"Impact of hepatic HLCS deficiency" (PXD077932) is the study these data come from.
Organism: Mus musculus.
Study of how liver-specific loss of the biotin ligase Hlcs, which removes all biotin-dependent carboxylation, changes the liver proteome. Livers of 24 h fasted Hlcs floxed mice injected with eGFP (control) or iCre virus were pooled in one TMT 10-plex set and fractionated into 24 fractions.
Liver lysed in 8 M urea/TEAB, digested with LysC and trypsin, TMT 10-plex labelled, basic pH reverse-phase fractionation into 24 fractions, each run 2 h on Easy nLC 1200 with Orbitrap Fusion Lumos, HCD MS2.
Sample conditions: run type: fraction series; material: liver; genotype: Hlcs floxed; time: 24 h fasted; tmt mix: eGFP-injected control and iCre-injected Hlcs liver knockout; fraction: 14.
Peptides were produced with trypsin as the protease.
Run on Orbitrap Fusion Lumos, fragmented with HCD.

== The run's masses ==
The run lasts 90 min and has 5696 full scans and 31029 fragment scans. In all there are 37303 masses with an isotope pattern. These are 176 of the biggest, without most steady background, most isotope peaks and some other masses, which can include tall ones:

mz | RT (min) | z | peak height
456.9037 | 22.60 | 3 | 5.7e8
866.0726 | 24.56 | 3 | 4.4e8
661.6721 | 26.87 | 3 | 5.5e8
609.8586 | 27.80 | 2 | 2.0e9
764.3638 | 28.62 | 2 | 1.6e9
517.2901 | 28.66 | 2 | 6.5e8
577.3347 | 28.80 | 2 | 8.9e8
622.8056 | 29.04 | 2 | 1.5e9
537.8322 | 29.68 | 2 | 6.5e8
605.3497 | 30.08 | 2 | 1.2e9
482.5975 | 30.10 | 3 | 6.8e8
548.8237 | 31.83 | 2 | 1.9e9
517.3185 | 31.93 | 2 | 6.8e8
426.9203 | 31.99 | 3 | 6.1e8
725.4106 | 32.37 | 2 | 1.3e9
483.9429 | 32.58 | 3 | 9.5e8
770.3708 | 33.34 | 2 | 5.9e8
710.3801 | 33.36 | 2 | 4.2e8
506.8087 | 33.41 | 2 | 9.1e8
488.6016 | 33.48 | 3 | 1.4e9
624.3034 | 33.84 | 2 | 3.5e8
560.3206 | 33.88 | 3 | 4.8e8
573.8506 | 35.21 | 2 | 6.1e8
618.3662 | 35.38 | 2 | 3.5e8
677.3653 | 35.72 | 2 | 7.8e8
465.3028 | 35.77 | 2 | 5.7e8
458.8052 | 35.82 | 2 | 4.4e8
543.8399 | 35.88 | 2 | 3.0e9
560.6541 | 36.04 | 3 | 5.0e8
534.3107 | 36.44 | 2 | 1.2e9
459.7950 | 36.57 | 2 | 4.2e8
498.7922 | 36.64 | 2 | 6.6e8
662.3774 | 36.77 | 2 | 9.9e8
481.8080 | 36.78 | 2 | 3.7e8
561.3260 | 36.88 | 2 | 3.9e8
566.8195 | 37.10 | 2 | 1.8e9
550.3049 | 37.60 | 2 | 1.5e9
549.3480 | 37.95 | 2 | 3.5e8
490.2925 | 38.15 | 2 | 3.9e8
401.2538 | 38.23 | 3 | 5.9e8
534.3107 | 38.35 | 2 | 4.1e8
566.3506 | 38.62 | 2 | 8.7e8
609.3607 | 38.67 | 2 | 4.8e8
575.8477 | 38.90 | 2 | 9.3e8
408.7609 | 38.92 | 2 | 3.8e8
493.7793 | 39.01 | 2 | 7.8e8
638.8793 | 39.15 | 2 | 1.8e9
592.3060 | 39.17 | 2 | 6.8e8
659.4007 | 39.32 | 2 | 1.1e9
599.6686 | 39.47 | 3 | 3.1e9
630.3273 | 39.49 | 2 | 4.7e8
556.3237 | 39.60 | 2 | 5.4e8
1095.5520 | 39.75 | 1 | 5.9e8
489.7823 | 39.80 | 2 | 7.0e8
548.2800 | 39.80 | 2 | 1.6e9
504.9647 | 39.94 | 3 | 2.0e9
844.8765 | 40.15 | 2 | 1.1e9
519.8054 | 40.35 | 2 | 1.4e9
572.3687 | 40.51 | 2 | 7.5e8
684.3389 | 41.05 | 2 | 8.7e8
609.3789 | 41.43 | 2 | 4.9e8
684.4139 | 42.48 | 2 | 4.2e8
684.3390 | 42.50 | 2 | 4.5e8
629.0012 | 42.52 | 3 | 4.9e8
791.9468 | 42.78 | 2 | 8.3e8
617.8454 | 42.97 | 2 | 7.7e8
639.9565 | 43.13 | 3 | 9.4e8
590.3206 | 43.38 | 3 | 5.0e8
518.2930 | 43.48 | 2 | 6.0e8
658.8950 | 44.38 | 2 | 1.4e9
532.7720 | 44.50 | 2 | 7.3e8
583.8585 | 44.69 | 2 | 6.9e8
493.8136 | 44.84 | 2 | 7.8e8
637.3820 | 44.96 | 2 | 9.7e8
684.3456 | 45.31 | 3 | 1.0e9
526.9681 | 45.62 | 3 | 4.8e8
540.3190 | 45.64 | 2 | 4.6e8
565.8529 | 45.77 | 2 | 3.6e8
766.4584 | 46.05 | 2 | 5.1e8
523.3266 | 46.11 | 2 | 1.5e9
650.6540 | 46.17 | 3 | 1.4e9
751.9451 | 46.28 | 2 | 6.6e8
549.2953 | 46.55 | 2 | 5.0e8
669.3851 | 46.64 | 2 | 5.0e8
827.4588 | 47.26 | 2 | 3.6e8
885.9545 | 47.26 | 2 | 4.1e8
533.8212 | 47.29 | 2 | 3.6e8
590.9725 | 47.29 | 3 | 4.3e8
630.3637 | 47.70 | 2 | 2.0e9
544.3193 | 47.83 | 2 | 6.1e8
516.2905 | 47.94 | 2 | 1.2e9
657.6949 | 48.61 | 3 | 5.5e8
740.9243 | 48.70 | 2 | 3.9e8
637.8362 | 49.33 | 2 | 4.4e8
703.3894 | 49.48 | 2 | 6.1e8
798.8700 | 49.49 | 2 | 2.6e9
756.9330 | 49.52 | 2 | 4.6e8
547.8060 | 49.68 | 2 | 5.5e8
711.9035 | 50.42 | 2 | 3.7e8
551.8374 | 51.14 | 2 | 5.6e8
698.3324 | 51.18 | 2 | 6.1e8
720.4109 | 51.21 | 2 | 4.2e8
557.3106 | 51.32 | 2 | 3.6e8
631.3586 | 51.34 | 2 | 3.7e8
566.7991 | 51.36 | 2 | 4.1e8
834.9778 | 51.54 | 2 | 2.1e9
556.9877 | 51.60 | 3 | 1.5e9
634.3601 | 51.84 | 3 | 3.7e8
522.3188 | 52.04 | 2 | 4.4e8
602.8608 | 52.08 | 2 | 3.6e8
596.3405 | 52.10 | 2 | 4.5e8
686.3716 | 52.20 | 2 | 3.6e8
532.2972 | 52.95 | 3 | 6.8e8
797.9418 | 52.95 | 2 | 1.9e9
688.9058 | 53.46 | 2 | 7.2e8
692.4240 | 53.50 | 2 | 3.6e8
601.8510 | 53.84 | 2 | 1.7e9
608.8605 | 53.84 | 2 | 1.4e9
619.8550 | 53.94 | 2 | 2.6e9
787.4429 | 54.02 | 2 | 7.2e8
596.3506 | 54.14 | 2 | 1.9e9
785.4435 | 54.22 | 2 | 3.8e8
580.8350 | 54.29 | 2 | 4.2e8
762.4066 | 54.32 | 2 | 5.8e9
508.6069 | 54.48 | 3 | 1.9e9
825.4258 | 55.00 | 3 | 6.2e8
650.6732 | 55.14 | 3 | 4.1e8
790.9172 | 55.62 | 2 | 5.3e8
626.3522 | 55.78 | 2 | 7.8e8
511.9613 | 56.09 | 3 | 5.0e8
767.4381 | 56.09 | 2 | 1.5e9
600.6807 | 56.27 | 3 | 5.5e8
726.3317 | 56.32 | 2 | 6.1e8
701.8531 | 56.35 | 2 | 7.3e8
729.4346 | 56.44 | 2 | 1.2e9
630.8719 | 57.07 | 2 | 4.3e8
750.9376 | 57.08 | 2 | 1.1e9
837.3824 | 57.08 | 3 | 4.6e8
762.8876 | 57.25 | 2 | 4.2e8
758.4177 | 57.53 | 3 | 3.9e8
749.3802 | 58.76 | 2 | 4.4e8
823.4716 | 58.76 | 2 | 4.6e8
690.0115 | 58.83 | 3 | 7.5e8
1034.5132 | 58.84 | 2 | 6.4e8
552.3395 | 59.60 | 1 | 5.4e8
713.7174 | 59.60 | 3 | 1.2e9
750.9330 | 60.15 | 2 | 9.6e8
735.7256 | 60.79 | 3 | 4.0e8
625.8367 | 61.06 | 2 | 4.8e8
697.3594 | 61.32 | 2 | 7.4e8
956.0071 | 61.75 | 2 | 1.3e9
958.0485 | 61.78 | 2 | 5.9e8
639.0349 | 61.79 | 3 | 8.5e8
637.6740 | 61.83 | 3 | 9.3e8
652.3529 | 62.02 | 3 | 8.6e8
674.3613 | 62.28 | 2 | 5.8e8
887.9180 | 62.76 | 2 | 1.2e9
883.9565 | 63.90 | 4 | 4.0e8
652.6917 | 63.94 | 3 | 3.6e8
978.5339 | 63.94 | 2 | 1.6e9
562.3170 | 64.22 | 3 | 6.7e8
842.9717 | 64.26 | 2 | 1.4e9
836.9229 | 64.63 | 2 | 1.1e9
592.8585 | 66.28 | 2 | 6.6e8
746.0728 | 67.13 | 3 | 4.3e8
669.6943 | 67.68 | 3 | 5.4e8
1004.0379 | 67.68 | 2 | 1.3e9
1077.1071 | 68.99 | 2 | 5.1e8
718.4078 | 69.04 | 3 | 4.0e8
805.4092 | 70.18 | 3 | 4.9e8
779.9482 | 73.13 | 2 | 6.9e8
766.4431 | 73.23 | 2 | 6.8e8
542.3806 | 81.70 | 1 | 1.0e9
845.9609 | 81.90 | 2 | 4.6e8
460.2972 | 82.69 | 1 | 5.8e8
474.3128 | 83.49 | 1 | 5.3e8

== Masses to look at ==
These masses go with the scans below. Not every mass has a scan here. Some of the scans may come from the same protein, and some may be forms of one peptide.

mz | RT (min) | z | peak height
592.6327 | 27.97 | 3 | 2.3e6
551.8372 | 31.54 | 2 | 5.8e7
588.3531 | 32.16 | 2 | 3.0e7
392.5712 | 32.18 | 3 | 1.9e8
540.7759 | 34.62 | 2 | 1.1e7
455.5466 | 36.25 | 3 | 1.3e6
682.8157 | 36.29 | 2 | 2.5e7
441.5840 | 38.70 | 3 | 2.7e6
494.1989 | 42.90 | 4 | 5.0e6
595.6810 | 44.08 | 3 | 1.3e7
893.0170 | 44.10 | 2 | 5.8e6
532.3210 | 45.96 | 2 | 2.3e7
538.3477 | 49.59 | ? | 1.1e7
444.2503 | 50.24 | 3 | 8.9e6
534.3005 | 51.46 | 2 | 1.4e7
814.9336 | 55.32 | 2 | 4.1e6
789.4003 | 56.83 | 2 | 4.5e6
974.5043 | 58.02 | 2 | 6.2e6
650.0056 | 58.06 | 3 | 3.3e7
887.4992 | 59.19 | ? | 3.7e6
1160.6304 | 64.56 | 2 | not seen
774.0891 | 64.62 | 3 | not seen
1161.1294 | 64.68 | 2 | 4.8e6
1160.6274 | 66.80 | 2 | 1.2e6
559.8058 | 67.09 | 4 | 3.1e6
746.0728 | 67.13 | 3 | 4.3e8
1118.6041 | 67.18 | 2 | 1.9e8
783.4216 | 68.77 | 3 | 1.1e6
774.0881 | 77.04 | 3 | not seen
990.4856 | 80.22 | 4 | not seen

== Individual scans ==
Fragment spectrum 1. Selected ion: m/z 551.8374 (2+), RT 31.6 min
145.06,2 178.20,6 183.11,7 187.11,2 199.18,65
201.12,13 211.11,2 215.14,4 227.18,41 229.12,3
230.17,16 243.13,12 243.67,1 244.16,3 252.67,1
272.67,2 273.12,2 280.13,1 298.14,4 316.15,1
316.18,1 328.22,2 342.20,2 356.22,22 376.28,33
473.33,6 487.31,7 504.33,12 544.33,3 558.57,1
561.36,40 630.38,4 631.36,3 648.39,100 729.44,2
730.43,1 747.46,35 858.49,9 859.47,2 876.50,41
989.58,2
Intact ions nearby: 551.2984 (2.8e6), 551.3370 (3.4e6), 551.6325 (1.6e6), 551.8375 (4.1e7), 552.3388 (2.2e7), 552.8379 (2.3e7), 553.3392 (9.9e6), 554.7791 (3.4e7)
Proposed sequence: IIEVSGQK(+229.16) (prob. 0.99)
Peak labels:
* 376.28 = y1
* 504.33 = y2
* 561.36 = y3
* 648.39 = y4
* 747.46 = y5
* 876.50 = y6
* 989.58 = y7
* 227.18 = b2
* 356.22 = b3
* 487.31 = y2-NH3
* 544.33 = y3-NH3
* 630.38 = y4-H2O
* 631.36 = y4-NH3
* 316.18 = y4-NH3++
* 729.44 = y5-H2O
* 730.43 = y5-NH3
* 858.49 = y6-H2O
* 859.47 = y6-NH3
* 199.18 = a2
* 328.22 = a3
* 145.06 = int SG
* 187.11 = int VS
* 201.12 = int EV-CO
* 211.11 = int EV-H2O
* 215.14 = int IE-CO
* 229.12 = int EV
* 243.13 = int IE
* 273.12 = int SGQ
* 298.14 = int EVS-H2O
* 316.15 = int EVS
* 342.20 = int IEV
* 230.17 = tag ion

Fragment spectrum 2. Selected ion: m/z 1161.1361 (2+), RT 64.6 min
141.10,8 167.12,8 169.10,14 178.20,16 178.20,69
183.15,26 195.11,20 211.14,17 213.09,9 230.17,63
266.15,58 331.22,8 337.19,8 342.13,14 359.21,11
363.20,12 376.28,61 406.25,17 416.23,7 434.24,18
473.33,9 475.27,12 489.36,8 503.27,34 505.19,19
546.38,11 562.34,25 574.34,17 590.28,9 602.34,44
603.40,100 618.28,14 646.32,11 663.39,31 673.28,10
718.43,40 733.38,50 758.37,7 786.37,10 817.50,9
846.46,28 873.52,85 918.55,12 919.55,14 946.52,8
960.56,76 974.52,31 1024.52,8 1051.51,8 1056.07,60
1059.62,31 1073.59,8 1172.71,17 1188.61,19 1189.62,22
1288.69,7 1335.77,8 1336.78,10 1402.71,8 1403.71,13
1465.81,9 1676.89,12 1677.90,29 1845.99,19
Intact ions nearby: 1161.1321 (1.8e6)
Proposed sequence: (+229.16)-EGSVMLQVDVDTVN(+0.98)GGLK(+229.16) at M+1 (prob. 0.90)
Peak labels:
* 376.28 = y1
* 489.36 = y2
* 546.38 = y3
* 603.40 = y4
* 718.43 = y5
* 817.50 = y6
* 918.55 = y7
* 359.21 = b1
* 416.23 = b2
* 503.27 = b3
* 602.34 = b4
* 733.38 = b5
* 846.46 = b6
* 974.52 = b7
* 1073.59 = b8
* 1188.61 = b9
* 1402.71 = b11
* 331.22 = a1
* 475.27 = a3
* 574.34 = a4
* 946.52 = a7
* 230.17 = tag ion
* 919.55 = y7 isotope
* 1189.62 = b9 isotope
* 1403.71 = b11 isotope

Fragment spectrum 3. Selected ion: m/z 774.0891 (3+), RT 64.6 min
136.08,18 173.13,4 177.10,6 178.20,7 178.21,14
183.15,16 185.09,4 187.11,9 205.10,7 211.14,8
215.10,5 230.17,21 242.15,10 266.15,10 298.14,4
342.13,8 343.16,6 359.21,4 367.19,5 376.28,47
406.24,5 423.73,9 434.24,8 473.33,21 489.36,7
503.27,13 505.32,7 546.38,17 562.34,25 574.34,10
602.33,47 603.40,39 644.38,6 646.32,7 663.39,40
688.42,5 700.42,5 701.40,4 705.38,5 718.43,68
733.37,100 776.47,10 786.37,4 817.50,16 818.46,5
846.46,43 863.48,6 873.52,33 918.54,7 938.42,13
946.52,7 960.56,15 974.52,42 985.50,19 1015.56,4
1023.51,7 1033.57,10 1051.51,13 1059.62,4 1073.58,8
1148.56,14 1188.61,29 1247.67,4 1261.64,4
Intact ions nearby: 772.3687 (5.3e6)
Proposed sequence: (+229.16)-EGSVMLQVDVDTVN(+0.98)GGLK(+229.16) (prob. 0.99)
Peak labels:
* 376.28 = y1
* 489.36 = y2
* 546.38 = y3
* 603.40 = y4
* 718.43 = y5
* 817.50 = y6
* 918.54 = y7
* 1033.57 = y8
* 1247.67 = y10
* 359.21 = b1
* 503.27 = b3
* 602.33 = b4
* 733.37 = b5
* 846.46 = b6
* 974.52 = b7
* 1073.58 = b8
* 1188.61 = b9
* 701.40 = y5-NH3
* 1015.56 = y8-H2O
* 574.34 = a4
* 705.38 = a5
* 818.46 = a6
* 946.52 = a7
* 187.11 = int SV
* 215.10 = int VD
* 242.15 = int LQ
* 343.16 = int QVD
* 230.17 = tag ion

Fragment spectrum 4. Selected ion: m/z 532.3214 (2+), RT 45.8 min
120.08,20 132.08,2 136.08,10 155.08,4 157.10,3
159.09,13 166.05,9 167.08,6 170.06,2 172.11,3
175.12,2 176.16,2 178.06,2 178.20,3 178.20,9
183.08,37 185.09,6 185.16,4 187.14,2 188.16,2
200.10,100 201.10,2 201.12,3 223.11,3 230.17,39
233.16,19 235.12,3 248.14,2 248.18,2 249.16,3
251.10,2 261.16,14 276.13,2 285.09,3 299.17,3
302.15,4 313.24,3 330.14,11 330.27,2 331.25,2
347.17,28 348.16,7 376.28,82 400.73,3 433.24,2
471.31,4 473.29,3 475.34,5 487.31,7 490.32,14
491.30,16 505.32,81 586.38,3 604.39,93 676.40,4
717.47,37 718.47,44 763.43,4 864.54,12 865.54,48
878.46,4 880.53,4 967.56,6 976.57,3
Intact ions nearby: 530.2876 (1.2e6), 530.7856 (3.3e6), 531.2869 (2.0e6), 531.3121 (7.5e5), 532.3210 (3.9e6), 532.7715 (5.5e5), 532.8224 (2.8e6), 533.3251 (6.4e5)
Proposed sequence: AQFLVEK(+229.16) (prob. 0.98)
Peak labels:
* 376.28 = y1
* 505.32 = y2
* 604.39 = y3
* 717.47 = y4
* 864.54 = y5
* 200.10 = b2
* 347.17 = b3
* 487.31 = y2-H2O
* 586.38 = y3-H2O
* 183.08 = b2-NH3
* 330.14 = b3-NH3
* 172.11 = a2
* 233.16 = int FL-CO
* 248.14 = int QF-CO
* 261.16 = int FL
* 276.13 = int QF
* 120.08 = F immonium
* 230.17 = tag ion

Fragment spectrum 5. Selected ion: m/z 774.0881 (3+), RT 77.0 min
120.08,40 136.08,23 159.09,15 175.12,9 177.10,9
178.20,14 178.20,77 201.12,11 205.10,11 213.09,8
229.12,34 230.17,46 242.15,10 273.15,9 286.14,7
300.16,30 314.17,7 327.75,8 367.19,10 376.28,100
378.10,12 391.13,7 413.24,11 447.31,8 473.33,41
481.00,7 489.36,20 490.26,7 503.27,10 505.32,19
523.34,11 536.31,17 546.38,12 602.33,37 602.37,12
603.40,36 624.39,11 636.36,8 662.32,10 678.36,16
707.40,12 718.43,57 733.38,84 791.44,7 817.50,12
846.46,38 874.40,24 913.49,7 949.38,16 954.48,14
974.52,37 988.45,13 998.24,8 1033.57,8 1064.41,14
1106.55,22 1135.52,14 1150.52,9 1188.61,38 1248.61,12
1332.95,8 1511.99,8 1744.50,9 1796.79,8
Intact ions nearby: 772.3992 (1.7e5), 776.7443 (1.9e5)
Same precursor as scan 3, but 12 min later. Shared peaks include scan 3's b9, y1, y2, y3, y4, y5, y6 and y8.
Proposed sequence: (+229.16)-EGSVMLQVDVDTVN(+0.98)GGLK(+229.16) (prob. 0.99)
Peak labels:
* 376.28 = y1
* 489.36 = y2
* 546.38 = y3
* 603.40 = y4
* 718.43 = y5
* 817.50 = y6
* 1033.57 = y8
* 503.27 = b3
* 602.33 = b4
* 733.38 = b5
* 846.46 = b6
* 974.52 = b7
* 1188.61 = b9
* 314.17 = int VDV
* 230.17 = tag ion

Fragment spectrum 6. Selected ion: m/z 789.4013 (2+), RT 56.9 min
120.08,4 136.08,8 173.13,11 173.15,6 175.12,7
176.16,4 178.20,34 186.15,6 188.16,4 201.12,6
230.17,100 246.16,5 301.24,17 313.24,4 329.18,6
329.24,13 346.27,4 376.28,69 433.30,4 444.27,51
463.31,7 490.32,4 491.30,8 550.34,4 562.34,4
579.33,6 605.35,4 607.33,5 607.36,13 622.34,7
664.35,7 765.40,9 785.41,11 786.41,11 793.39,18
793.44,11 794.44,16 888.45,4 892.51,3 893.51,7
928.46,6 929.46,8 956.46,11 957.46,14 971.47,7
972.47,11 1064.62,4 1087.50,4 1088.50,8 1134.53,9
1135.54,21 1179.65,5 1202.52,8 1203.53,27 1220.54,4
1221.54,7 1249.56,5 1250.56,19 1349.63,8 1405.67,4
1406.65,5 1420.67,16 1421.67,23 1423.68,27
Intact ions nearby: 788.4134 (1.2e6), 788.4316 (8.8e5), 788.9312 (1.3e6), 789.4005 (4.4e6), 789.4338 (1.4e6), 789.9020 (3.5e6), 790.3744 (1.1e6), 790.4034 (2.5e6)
Proposed sequence: (+229.16)-VDYGEYMDK(+229.16) (prob. 0.99)
Peak labels:
* 376.28 = y1
* 491.30 = y2
* 622.34 = y3
* 785.41 = y4
* 971.47 = y6
* 1134.53 = y7
* 1249.56 = y8
* 329.24 = b1
* 444.27 = b2
* 607.33 = b3
* 664.35 = b4
* 793.39 = b5
* 956.46 = b6
* 1087.50 = b7
* 1202.52 = b8
* 301.24 = a1
* 579.33 = a3
* 765.40 = a5
* 928.46 = a6
* 136.08 = Y immonium
* 230.17 = tag ion

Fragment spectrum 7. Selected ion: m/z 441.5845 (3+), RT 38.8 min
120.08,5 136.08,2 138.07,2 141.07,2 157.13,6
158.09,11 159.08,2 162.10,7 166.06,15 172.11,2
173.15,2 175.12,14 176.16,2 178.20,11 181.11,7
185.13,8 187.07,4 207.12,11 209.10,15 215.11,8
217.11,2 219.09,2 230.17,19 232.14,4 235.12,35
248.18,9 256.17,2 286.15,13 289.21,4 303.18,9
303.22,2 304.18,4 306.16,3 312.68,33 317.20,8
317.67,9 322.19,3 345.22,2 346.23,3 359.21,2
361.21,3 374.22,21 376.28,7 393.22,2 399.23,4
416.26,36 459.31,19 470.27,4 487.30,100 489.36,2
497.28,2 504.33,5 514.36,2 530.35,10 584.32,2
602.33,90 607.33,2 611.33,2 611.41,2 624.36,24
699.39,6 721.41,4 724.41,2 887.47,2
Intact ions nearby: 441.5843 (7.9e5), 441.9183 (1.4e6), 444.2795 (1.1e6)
Proposed sequence: (+229.16)-SGLDPHALAGR (prob. 0.99)
Peak labels:
* 175.12 = y1
* 232.14 = y2
* 303.18 = y3
* 416.26 = y4
* 624.36 = y6
* 312.68 = y6++
* 721.41 = y7
* 361.21 = y7++
* 317.20 = b1
* 374.22 = b2
* 602.33 = b4
* 699.39 = b5
* 158.09 = y1-NH3
* 215.11 = y2-NH3
* 286.15 = y3-NH3
* 399.23 = y4-NH3
* 470.27 = y5-NH3
* 607.33 = y6-NH3
* 584.32 = b4-H2O
* 289.21 = a1
* 346.23 = a2
* 459.31 = a3
* 157.13 = int AL-CO
* 181.11 = int HA-CO
* 185.13 = int AL
* 207.12 = int PH-CO
* 209.10 = int HA
* 235.12 = int PH
* 256.17 = int ALA
* 306.16 = int PHA
* 322.19 = int HAL
* 393.22 = int HALA
* 230.17 = tag ion

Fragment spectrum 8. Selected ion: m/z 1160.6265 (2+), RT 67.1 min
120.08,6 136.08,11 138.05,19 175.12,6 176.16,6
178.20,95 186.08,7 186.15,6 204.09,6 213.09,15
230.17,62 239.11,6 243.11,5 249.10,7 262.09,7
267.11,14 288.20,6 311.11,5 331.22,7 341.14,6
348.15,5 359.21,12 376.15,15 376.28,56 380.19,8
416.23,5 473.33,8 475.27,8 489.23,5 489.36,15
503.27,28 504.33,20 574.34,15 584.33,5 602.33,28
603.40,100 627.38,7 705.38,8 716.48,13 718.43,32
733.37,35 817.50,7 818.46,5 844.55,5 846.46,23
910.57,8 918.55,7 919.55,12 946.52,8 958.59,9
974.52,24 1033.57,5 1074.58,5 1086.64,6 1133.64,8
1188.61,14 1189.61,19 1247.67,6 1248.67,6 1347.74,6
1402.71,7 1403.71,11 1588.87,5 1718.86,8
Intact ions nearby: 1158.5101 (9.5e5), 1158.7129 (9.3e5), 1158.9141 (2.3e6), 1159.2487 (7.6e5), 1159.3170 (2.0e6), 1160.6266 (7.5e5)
Same neutral mass as scan 5, in a different charge state, but 10 min earlier. Recurring here: scan 5's b7, b9, y1, y2, y4, y5, y6 and y8.
Proposed sequence: (+229.16)-EGSVMLQVDVDTVN(+0.98)GGLK(+229.16) (prob. 0.99)
Peak labels:
* 376.28 = y1
* 489.36 = y2
* 603.40 = y4
* 718.43 = y5
* 817.50 = y6
* 918.55 = y7
* 1033.57 = y8
* 1247.67 = y10
* 359.21 = b1
* 416.23 = b2
* 503.27 = b3
* 602.33 = b4
* 733.37 = b5
* 846.46 = b6
* 974.52 = b7
* 1188.61 = b9
* 1402.71 = b11
* 584.33 = b4-H2O
* 331.22 = a1
* 475.27 = a3
* 574.34 = a4
* 705.38 = a5
* 818.46 = a6
* 946.52 = a7
* 230.17 = tag ion
* 1189.61 = b9 isotope
* 1248.67 = y10 isotope
* 1403.71 = b11 isotope

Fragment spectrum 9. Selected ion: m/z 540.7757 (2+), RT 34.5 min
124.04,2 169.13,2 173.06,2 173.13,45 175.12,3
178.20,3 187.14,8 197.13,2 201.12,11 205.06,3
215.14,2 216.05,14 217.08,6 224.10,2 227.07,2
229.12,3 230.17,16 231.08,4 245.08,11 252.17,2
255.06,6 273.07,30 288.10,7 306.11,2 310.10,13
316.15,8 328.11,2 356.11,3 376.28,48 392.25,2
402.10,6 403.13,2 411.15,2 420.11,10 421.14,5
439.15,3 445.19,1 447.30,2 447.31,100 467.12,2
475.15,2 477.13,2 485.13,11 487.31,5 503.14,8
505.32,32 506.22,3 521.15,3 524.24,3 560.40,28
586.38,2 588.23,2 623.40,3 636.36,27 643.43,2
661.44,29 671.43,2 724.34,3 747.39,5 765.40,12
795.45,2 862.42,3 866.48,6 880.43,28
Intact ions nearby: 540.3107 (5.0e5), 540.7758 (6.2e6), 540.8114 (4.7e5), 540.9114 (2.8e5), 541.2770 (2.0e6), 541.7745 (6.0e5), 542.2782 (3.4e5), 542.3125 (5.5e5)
Proposed sequence: SLDEMEK(+229.16) (prob. 0.98)
Peak labels:
* 376.28 = y1
* 505.32 = y2
* 636.36 = y3
* 765.40 = y4
* 880.43 = y5
* 201.12 = b2
* 316.15 = b3
* 445.19 = b4
* 487.31 = y2-H2O
* 747.39 = y4-H2O
* 862.42 = y5-H2O
* 173.13 = a2
* 230.17 = tag ion

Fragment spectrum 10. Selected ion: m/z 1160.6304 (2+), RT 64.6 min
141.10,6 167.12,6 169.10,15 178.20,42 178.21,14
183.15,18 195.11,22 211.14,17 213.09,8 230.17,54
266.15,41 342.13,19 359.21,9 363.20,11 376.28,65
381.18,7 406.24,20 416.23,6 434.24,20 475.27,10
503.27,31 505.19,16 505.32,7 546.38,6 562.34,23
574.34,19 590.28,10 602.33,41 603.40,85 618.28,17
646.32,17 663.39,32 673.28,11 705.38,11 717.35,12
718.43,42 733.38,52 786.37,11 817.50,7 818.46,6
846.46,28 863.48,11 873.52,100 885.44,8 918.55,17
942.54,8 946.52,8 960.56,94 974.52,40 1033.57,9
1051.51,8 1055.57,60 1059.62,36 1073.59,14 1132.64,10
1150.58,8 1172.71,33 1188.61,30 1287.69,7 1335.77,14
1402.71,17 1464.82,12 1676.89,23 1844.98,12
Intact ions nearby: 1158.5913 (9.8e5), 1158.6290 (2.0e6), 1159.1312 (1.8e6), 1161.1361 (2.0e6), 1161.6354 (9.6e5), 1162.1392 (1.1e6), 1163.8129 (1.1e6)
Same neutral mass as scan 3, in a different charge state and at about the same time. Recurring here: scan 3's b9, y1, y3, y4, y5, y6, y7 and y8.
Proposed sequence: (+229.16)-EGSVMLQVDVDTVN(+0.98)GGLK(+229.16) (prob. 0.99)
Peak labels:
* 376.28 = y1
* 546.38 = y3
* 603.40 = y4
* 718.43 = y5
* 817.50 = y6
* 918.55 = y7
* 1033.57 = y8
* 1132.64 = y9
* 359.21 = b1
* 416.23 = b2
* 503.27 = b3
* 602.33 = b4
* 733.38 = b5
* 846.46 = b6
* 974.52 = b7
* 1073.59 = b8
* 1188.61 = b9
* 1287.69 = b10
* 1402.71 = b11
* 1055.57 = b8-H2O
* 475.27 = a3
* 574.34 = a4
* 705.38 = a5
* 818.46 = a6
* 946.52 = a7
* 230.17 = tag ion

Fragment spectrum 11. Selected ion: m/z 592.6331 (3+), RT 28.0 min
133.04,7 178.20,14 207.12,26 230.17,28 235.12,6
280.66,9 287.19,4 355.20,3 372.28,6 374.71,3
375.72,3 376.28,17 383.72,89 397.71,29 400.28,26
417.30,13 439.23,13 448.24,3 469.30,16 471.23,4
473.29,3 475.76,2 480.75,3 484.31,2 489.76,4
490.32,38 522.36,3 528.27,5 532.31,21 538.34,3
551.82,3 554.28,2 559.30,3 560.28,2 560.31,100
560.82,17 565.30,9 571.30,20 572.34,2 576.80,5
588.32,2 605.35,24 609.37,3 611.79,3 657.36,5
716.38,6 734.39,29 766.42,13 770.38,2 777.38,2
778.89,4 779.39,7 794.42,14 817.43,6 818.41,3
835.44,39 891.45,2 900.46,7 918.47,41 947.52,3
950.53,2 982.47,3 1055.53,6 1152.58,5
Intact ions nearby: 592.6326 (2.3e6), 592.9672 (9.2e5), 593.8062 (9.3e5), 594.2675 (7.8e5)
Proposed sequence: (+229.16)-GLC(+57.02)PHM(+15.99)TEDNK(+229.16) (prob. 0.99)
Peak labels:
* 376.28 = y1
* 490.32 = y2
* 605.35 = y3
* 734.39 = y4
* 835.44 = y5
* 982.47 = y6
* 287.19 = b1
* 400.28 = b2
* 560.31 = b3
* 657.36 = b4
* 794.42 = b5
* 397.71 = b5++
* 471.23 = b6++
* 473.29 = y2-NH3
* 588.32 = y3-NH3
* 716.38 = y4-H2O
* 817.43 = y5-H2O
* 818.41 = y5-NH3
* 918.47 = y6-CH4SO
* 1055.53 = y7-CH4SO
* 1152.58 = y8-CH4SO
* 372.28 = a2
* 532.31 = a3
* 766.42 = a5
* 571.30 = precursor-CH4SO+++
* 207.12 = int PH-CO
* 235.12 = int PH
* 133.04 = C(cam) immonium
* 230.17 = tag ion

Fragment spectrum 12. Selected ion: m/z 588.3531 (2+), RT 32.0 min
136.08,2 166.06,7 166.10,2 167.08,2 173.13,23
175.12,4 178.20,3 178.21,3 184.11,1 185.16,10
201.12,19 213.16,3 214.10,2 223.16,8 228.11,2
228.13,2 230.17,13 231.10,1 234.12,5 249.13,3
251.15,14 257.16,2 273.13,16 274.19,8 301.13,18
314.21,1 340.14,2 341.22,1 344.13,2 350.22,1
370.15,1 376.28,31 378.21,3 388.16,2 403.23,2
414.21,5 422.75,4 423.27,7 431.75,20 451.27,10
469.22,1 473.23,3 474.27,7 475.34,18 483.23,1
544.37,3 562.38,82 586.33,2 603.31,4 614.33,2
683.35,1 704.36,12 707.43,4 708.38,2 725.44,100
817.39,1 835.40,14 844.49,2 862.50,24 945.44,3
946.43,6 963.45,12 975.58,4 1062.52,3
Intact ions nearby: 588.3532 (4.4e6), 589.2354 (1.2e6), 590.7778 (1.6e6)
Proposed sequence: TVIHYSVK(+229.16) (prob. 0.99)
Peak labels:
* 376.28 = y1
* 475.34 = y2
* 562.38 = y3
* 725.44 = y4
* 862.50 = y5
* 431.75 = y5++
* 975.58 = y6
* 201.12 = b2
* 314.21 = b3
* 451.27 = b4
* 614.33 = b5
* 544.37 = y3-H2O
* 707.43 = y4-H2O
* 844.49 = y5-H2O
* 422.75 = y5-H2O++
* 683.35 = b6-H2O
* 173.13 = a2
* 423.27 = a4
* 586.33 = a5
* 185.16 = int VI-CO
* 213.16 = int VI
* 223.16 = int IH-CO
* 251.15 = int IH
* 273.13 = int HY-CO
* 301.13 = int HY
* 350.22 = int VIH
* 370.15 = int HYS-H2O
* 388.16 = int HYS
* 414.21 = int IHY
* 136.08 = Y immonium
* 230.17 = tag ion

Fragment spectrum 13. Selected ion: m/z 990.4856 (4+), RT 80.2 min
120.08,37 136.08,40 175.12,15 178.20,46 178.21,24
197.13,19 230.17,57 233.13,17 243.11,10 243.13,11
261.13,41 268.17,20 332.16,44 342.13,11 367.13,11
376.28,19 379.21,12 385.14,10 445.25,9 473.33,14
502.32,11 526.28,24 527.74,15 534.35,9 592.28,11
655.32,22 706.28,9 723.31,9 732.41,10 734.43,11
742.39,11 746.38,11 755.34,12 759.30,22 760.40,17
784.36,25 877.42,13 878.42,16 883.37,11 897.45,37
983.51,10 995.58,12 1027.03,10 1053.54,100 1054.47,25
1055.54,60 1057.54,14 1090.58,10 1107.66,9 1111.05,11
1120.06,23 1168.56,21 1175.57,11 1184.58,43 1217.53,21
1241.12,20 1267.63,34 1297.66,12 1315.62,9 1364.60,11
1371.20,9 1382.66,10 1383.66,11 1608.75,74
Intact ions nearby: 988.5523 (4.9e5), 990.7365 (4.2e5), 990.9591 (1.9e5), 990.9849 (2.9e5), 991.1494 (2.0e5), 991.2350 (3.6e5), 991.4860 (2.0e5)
Proposed sequence: no peptide assigned

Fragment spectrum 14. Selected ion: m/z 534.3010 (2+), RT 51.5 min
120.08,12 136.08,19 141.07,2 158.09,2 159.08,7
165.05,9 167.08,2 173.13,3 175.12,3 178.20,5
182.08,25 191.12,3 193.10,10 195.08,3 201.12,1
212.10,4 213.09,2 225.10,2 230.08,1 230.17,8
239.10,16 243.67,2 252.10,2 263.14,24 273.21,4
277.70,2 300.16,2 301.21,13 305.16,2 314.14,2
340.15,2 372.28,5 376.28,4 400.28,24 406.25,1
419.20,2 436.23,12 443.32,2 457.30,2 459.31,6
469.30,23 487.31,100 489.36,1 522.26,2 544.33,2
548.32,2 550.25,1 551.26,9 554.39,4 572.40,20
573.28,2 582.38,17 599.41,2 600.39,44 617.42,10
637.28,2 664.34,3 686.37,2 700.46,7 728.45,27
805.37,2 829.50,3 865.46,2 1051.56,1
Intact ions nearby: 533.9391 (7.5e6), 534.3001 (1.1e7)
Proposed sequence: (+229.16)-AVSIQTGY (prob. 0.99)
Peak labels:
* 182.08 = y1
* 239.10 = y2
* 340.15 = y3
* 301.21 = b1
* 400.28 = b2
* 487.31 = b3
* 600.39 = b4
* 728.45 = b5
* 829.50 = b6
* 469.30 = b3-H2O
* 582.38 = b4-H2O
* 273.21 = a1
* 372.28 = a2
* 459.31 = a3
* 572.40 = a4
* 700.46 = a5
* 141.07 = int TG-H2O
* 159.08 = int TG
* 173.13 = int SI-CO
* 201.12 = int SI
* 136.08 = Y immonium
* 230.17 = tag ion

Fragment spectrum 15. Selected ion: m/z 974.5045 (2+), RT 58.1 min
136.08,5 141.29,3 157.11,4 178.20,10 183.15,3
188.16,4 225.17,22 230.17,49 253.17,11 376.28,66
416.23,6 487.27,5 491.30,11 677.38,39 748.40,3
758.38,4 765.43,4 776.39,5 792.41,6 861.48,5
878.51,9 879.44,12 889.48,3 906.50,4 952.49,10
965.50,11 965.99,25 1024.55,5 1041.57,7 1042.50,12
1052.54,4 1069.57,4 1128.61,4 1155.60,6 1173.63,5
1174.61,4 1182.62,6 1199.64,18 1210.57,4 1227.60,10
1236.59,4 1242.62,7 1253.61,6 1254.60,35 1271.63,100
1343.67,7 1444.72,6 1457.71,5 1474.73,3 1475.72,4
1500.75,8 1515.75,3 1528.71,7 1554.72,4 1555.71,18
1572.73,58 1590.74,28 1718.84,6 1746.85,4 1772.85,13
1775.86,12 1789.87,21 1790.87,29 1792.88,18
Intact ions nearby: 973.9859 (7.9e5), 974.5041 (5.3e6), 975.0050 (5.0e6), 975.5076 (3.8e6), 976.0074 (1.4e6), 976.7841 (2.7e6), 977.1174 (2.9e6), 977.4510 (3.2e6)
Proposed sequence: RLYATTSLYSDWDK(+229.16) (prob. 0.99)
Peak labels:
* 376.28 = y1
* 491.30 = y2
* 677.38 = y3
* 792.41 = y4
* 879.44 = y5
* 1042.50 = y6
* 1155.60 = y7
* 1242.62 = y8
* 1343.67 = y9
* 1444.72 = y10
* 1515.75 = y11
* 758.38 = y11++
* 906.50 = b8
* 1069.57 = b9
* 1271.63 = b11
* 1457.71 = b12
* 1572.73 = b13
* 253.17 = b2-NH3
* 416.23 = b3-NH3
* 487.27 = b4-NH3
* 776.39 = b7-NH3
* 889.48 = b8-NH3
* 1052.54 = b9-NH3
* 1253.61 = b11-H2O
* 1254.60 = b11-NH3
* 1554.72 = b13-H2O
* 1555.71 = b13-NH3
* 878.51 = a8
* 1041.57 = a9
* 965.50 = precursor-H2O++
* 965.99 = precursor-NH3++
* 136.08 = Y immonium
* 230.17 = tag ion

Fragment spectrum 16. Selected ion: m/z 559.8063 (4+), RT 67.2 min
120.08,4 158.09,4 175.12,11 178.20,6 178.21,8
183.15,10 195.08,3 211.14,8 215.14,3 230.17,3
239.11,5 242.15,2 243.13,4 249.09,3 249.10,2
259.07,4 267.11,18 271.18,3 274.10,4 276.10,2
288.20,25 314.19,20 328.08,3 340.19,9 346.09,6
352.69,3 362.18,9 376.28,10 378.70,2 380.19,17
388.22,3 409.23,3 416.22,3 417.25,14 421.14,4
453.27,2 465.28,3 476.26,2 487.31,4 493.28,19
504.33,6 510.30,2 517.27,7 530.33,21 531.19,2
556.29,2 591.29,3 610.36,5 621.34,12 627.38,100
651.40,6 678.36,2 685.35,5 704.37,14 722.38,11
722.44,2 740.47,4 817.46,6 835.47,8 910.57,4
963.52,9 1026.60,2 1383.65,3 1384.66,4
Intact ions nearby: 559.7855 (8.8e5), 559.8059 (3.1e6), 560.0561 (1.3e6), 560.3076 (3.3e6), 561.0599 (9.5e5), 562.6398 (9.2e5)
Proposed sequence: HEIIQTLQM(+15.99)TDGLIPLEIR (prob. 0.99)
Peak labels:
* 175.12 = y1
* 288.20 = y2
* 417.25 = y3
* 530.33 = y4
* 627.38 = y5
* 314.19 = y5++
* 740.47 = y6
* 910.57 = y8
* 267.11 = b2
* 380.19 = b3
* 493.28 = b4
* 621.34 = b5
* 722.38 = b6
* 835.47 = b7
* 963.52 = b8
* 1383.65 = b12
* 158.09 = y1-NH3
* 271.18 = y2-NH3
* 610.36 = y5-NH3
* 249.10 = b2-H2O
* 362.18 = b3-H2O
* 704.37 = b6-H2O
* 352.69 = b6-H2O++
* 817.46 = b7-H2O
* 409.23 = b7-H2O++
* 239.11 = a2
* 465.28 = a4
* 183.15 = int IP-CO
* 211.14 = int IP
* 215.14 = int TL
* 242.15 = int IQ
* 243.13 = int EI
* 249.09 = int M(+15.99)T
* 274.10 = int TDG
* 276.10 = int QM(+15.99)
* 340.19 = int PLE
* 421.14 = int M(+15.99)TDG
* 453.27 = int IPLE
* 1384.66 = b12 isotope

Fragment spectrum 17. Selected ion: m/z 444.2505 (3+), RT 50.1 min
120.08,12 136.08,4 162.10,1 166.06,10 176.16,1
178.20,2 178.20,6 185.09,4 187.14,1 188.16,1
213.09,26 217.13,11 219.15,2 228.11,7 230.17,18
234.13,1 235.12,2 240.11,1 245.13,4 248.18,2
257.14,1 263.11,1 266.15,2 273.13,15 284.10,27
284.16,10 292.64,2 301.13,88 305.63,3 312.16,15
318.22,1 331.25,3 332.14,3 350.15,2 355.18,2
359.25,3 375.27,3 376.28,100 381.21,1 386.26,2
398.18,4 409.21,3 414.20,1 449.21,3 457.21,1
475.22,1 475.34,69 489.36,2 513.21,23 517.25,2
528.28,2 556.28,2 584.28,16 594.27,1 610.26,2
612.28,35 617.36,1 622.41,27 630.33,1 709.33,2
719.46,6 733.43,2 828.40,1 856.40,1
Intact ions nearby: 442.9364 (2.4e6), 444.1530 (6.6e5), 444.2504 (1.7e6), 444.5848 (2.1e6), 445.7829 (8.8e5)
Proposed sequence: YHPDVPFVK(+229.16) (prob. 0.99)
Peak labels:
* 376.28 = y1
* 475.34 = y2
* 622.41 = y3
* 719.46 = y4
* 301.13 = b2
* 398.18 = b3
* 513.21 = b4
* 612.28 = b5
* 709.33 = b6
* 856.40 = b7
* 359.25 = y1-NH3
* 594.27 = b5-H2O
* 273.13 = a2
* 584.28 = a5
* 828.40 = a7
* 185.09 = int PD-CO
* 213.09 = int PD
* 217.13 = int PF-CO
* 235.12 = int HP
* 245.13 = int PF
* 312.16 = int PDV
* 350.15 = int HPD
* 409.21 = int PDVP
* 449.21 = int HPDV
* 556.28 = int PDVPF
* 120.08 = F immonium
* 136.08 = Y immonium
* 230.17 = tag ion

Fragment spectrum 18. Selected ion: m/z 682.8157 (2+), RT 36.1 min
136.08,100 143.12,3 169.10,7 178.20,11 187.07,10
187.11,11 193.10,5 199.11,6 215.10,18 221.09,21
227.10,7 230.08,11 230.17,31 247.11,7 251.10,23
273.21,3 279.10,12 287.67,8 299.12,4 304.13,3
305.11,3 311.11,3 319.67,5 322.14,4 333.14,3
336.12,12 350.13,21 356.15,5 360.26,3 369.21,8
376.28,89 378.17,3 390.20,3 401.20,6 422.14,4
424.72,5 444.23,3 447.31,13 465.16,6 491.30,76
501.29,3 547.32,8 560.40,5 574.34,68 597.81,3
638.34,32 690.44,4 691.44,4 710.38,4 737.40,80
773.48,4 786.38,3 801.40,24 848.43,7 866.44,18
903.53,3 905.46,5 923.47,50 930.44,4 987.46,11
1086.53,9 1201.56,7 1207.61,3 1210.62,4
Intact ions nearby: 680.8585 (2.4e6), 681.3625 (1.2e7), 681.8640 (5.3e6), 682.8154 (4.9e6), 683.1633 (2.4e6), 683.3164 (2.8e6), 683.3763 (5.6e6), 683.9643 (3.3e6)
Proposed sequence: VDYGEYM(+15.99)DK(+229.16) (prob. 0.99)
Peak labels:
* 376.28 = y1
* 491.30 = y2
* 638.34 = y3
* 801.40 = y4
* 401.20 = y4++
* 930.44 = y5
* 987.46 = y6
* 215.10 = b2
* 378.17 = b3
* 574.34 = y3-CH4SO
* 737.40 = y4-CH4SO
* 369.21 = y4-CH4SO++
* 866.44 = y5-CH4SO
* 923.47 = y6-CH4SO
* 1086.53 = y7-CH4SO
* 1201.56 = y8-CH4SO
* 187.11 = a2
* 187.07 = int GE
* 193.10 = int YG-CO
* 221.09 = int YG
* 251.10 = int DY-CO
* 279.10 = int DY
* 311.11 = int YM(+15.99)
* 336.12 = int DYG
* 350.13 = int YGE
* 465.16 = int DYGE
* 136.08 = Y immonium
* 230.17 = tag ion

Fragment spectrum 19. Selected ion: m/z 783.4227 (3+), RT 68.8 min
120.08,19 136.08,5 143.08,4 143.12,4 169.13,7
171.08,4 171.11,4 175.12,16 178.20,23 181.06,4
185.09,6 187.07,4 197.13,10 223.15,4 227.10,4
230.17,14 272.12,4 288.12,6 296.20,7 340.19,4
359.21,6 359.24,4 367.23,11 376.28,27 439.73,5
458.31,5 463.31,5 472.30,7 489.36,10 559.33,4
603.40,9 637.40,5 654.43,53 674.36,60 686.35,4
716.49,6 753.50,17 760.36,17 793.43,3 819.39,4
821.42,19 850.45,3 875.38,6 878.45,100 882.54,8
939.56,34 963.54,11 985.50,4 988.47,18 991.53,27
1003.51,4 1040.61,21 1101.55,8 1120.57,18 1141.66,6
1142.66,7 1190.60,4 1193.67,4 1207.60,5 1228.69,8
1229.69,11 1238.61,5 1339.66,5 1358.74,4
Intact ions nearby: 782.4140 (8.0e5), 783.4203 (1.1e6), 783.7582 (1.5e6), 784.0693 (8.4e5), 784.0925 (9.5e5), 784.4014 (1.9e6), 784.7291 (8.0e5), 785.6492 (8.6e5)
Proposed sequence: (+229.16)-ELSDFGLESTTGEVPVVAIR (prob. 0.99)
Peak labels:
* 175.12 = y1
* 359.24 = y3
* 458.31 = y4
* 654.43 = y6
* 753.50 = y7
* 882.54 = y8
* 939.56 = y9
* 1040.61 = y10
* 1141.66 = y11
* 1228.69 = y12
* 359.21 = b1
* 472.30 = b2
* 559.33 = b3
* 674.36 = b4
* 821.42 = b5
* 878.45 = b6
* 991.53 = b7
* 1120.57 = b8
* 1207.60 = b9
* 637.40 = y6-NH3
* 793.43 = a5
* 850.45 = a6
* 963.54 = a7
* 143.12 = int GL-CO
* 169.13 = int VP-CO
* 171.11 = int GL
* 187.07 = int GE
* 197.13 = int VP
* 288.12 = int TGE
* 296.20 = int VPV
* 367.23 = int PVVA
* 120.08 = F immonium
* 230.17 = tag ion
* 1142.66 = y11 isotope
* 1229.69 = y12 isotope

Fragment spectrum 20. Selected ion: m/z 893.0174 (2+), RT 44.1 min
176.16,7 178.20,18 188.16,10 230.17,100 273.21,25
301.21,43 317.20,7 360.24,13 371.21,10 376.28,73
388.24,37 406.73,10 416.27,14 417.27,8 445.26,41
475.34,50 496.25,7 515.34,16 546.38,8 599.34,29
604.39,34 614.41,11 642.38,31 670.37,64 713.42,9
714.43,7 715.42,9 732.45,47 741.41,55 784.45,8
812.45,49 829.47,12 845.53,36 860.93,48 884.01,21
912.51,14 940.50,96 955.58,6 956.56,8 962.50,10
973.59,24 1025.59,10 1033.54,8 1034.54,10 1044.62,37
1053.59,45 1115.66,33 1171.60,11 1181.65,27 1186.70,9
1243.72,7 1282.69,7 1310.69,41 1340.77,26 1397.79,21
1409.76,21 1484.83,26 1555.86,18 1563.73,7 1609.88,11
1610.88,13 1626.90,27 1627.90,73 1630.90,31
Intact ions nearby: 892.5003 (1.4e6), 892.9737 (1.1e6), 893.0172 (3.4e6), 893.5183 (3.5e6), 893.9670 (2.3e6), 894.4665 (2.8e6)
Proposed sequence: (+229.16)-ASGPGAAAQIQEVK(+229.16) (prob. 0.99)
Peak labels:
* 376.28 = y1
* 475.34 = y2
* 604.39 = y3
* 732.45 = y4
* 845.53 = y5
* 973.59 = y6
* 1044.62 = y7
* 1115.66 = y8
* 1186.70 = y9
* 1243.72 = y10
* 1340.77 = y11
* 1397.79 = y12
* 1484.83 = y13
* 301.21 = b1
* 388.24 = b2
* 445.26 = b3
* 599.34 = b5
* 670.37 = b6
* 741.41 = b7
* 812.45 = b8
* 940.50 = b9
* 1053.59 = b10
* 1181.65 = b11
* 1310.69 = b12
* 1409.76 = b13
* 714.43 = y4-H2O
* 715.42 = y4-NH3
* 955.58 = y6-H2O
* 956.56 = y6-NH3
* 273.21 = a1
* 360.24 = a2
* 417.27 = a3
* 642.38 = a6
* 713.42 = a7
* 784.45 = a8
* 912.51 = a9
* 1025.59 = a10
* 1282.69 = a12
* 884.01 = precursor-H2O++
* 496.25 = int PGAAAQ
* 230.17 = tag ion

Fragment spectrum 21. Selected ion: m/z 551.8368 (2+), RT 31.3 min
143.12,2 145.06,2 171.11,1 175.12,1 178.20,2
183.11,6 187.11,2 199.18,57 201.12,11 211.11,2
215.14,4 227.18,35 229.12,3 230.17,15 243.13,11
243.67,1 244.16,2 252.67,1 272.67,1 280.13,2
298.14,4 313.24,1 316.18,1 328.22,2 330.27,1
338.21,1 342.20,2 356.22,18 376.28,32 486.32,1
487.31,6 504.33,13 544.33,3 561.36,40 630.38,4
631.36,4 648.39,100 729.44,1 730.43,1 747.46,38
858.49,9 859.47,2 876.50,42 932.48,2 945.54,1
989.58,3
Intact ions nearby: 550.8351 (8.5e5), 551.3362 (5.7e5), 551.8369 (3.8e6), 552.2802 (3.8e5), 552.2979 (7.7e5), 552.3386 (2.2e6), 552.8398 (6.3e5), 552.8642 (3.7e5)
The same precursor as scan 1 and at about the same time. The peaks in common include scan 1's b3, y1, y2, y3, y4, y5, y6 and y7.
Proposed sequence: IIEVSGQK(+229.16) (prob. 0.99)
Peak labels:
* 376.28 = y1
* 504.33 = y2
* 561.36 = y3
* 648.39 = y4
* 747.46 = y5
* 876.50 = y6
* 989.58 = y7
* 227.18 = b2
* 356.22 = b3
* 486.32 = y2-H2O
* 487.31 = y2-NH3
* 544.33 = y3-NH3
* 630.38 = y4-H2O
* 631.36 = y4-NH3
* 316.18 = y4-NH3++
* 729.44 = y5-H2O
* 730.43 = y5-NH3
* 858.49 = y6-H2O
* 859.47 = y6-NH3
* 338.21 = b3-H2O
* 199.18 = a2
* 328.22 = a3
* 145.06 = int SG
* 187.11 = int VS
* 201.12 = int EV-CO
* 211.11 = int EV-H2O
* 215.14 = int IE-CO
* 229.12 = int EV
* 243.13 = int IE
* 342.20 = int IEV
* 230.17 = tag ion

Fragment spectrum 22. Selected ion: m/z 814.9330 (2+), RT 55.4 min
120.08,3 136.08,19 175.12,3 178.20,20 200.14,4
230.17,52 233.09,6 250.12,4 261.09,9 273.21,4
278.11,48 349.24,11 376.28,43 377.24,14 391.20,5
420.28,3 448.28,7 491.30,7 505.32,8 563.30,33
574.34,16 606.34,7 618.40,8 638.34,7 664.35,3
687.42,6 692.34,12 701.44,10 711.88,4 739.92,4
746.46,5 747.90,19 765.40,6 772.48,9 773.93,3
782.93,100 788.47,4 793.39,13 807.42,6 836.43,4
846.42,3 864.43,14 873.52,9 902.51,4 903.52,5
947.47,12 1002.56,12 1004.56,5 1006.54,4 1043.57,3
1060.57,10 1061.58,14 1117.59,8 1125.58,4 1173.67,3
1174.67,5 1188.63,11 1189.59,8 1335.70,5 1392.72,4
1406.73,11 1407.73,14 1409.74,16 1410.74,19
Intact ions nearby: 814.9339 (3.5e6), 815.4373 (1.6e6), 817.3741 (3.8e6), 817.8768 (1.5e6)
Proposed sequence: (+229.16)-FADETAM(+15.99)LEK(+229.16) (prob. 0.99)
Peak labels:
* 376.28 = y1
* 505.32 = y2
* 618.40 = y3
* 377.24 = b1
* 448.28 = b2
* 563.30 = b3
* 692.34 = b4
* 793.39 = b5
* 864.43 = b6
* 701.44 = y4-CH4SO
* 772.48 = y5-CH4SO
* 873.52 = y6-CH4SO
* 1002.56 = y7-CH4SO
* 1117.59 = y8-CH4SO
* 1188.63 = y9-CH4SO
* 846.42 = b6-H2O
* 947.47 = b7-CH4SO
* 1189.59 = b9-CH4SO
* 349.24 = a1
* 420.28 = a2
* 664.35 = a4
* 765.40 = a5
* 836.43 = a6
* 782.93 = precursor-CH4SO++
* 120.08 = F immonium
* 230.17 = tag ion

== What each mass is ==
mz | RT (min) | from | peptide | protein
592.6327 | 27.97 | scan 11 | (+229.16)-GLC(+57.02)PHM(+15.99)TEDNK(+229.16) | Pdia3
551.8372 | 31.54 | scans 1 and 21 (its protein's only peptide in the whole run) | IIEVSGQK(+229.16) | Rab14 (rests on one peptide)
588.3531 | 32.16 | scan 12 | TVIHYSVK(+229.16) | Csad
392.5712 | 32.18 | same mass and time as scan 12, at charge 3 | TVIHYSVK(+229.16) | Csad
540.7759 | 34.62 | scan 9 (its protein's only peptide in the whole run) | SLDEMEK(+229.16) | Sfpq (rests on one peptide)
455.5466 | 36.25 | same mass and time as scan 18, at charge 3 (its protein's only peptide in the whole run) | VDYGEYM(+15.99)DK(+229.16) | Ssbp1 (rests on one peptide)
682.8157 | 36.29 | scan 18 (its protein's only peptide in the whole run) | VDYGEYM(+15.99)DK(+229.16) | Ssbp1 (rests on one peptide)
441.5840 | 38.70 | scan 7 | (+229.16)-SGLDPHALAGR | Csad
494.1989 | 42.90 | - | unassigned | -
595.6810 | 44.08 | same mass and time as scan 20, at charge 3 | (+229.16)-ASGPGAAAQIQEVK(+229.16) | Slc4a1
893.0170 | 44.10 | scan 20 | (+229.16)-ASGPGAAAQIQEVK(+229.16) | Slc4a1
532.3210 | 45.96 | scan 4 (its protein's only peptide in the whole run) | AQFLVEK(+229.16) | Phb2 (rests on one peptide)
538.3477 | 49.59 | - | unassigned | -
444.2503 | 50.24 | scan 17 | YHPDVPFVK(+229.16) | Slc4a1
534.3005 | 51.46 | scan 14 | (+229.16)-AVSIQTGY | Stard10
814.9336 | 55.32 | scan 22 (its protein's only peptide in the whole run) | (+229.16)-FADETAM(+15.99)LEK(+229.16) | Prorsd1 (rests on one peptide)
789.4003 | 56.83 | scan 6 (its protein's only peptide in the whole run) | (+229.16)-VDYGEYMDK(+229.16) | Ssbp1 (rests on one peptide)
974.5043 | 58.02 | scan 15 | RLYATTSLYSDWDK(+229.16) | Selenbp2
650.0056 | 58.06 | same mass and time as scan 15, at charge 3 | RLYATTSLYSDWDK(+229.16) | Selenbp2
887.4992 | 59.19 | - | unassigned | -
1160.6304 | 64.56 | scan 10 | (+229.16)-EGSVMLQVDVDTVN(+0.98)GGLK(+229.16) | Selenbp2
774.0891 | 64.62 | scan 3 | (+229.16)-EGSVMLQVDVDTVN(+0.98)GGLK(+229.16) | Selenbp2
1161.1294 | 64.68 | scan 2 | (+229.16)-EGSVMLQVDVDTVN(+0.98)GGLK(+229.16) at M+1 | Selenbp2
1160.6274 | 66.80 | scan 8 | (+229.16)-EGSVMLQVDVDTVN(+0.98)GGLK(+229.16) | Selenbp2
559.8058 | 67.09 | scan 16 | HEIIQTLQM(+15.99)TDGLIPLEIR | Selenbp2 (or a close relative)
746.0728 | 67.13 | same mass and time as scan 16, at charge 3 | HEIIQTLQM(+15.99)TDGLIPLEIR | Selenbp2 (or a close relative)
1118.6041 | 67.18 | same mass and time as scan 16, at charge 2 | HEIIQTLQM(+15.99)TDGLIPLEIR | Selenbp2 (or a close relative)
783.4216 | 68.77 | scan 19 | (+229.16)-ELSDFGLESTTGEVPVVAIR | Pdia3
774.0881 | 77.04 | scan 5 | (+229.16)-EGSVMLQVDVDTVN(+0.98)GGLK(+229.16) | Selenbp2
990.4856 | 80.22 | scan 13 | unassigned | -

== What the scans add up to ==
- Scans 2, 3, 5, 8, 10, 15 and 16: 3 peptides of Selenium-binding protein 2 (Selenbp2, Q63836). These scans cover residues 236-254, 398-411 and 420-437 of its 472 residues. 1 of the peptides could also come from a close relative.
- Scans 7 and 12: 2 peptides of Cysteine sulfinic acid decarboxylase (Csad, Q9DBE0). These scans cover residues 76-83 and 95-105 of its 493 residues.
- Scans 11 and 19: 2 peptides of Protein disulfide-isomerase A3 (Pdia3, P27773). These scans cover residues 242-252 and 310-329 of its 505 residues.
- Scans 17 and 20: 2 peptides of Band 3 anion transport protein (Slc4a1, P04919). These scans cover residues 762-775 and 836-844 of its 929 residues.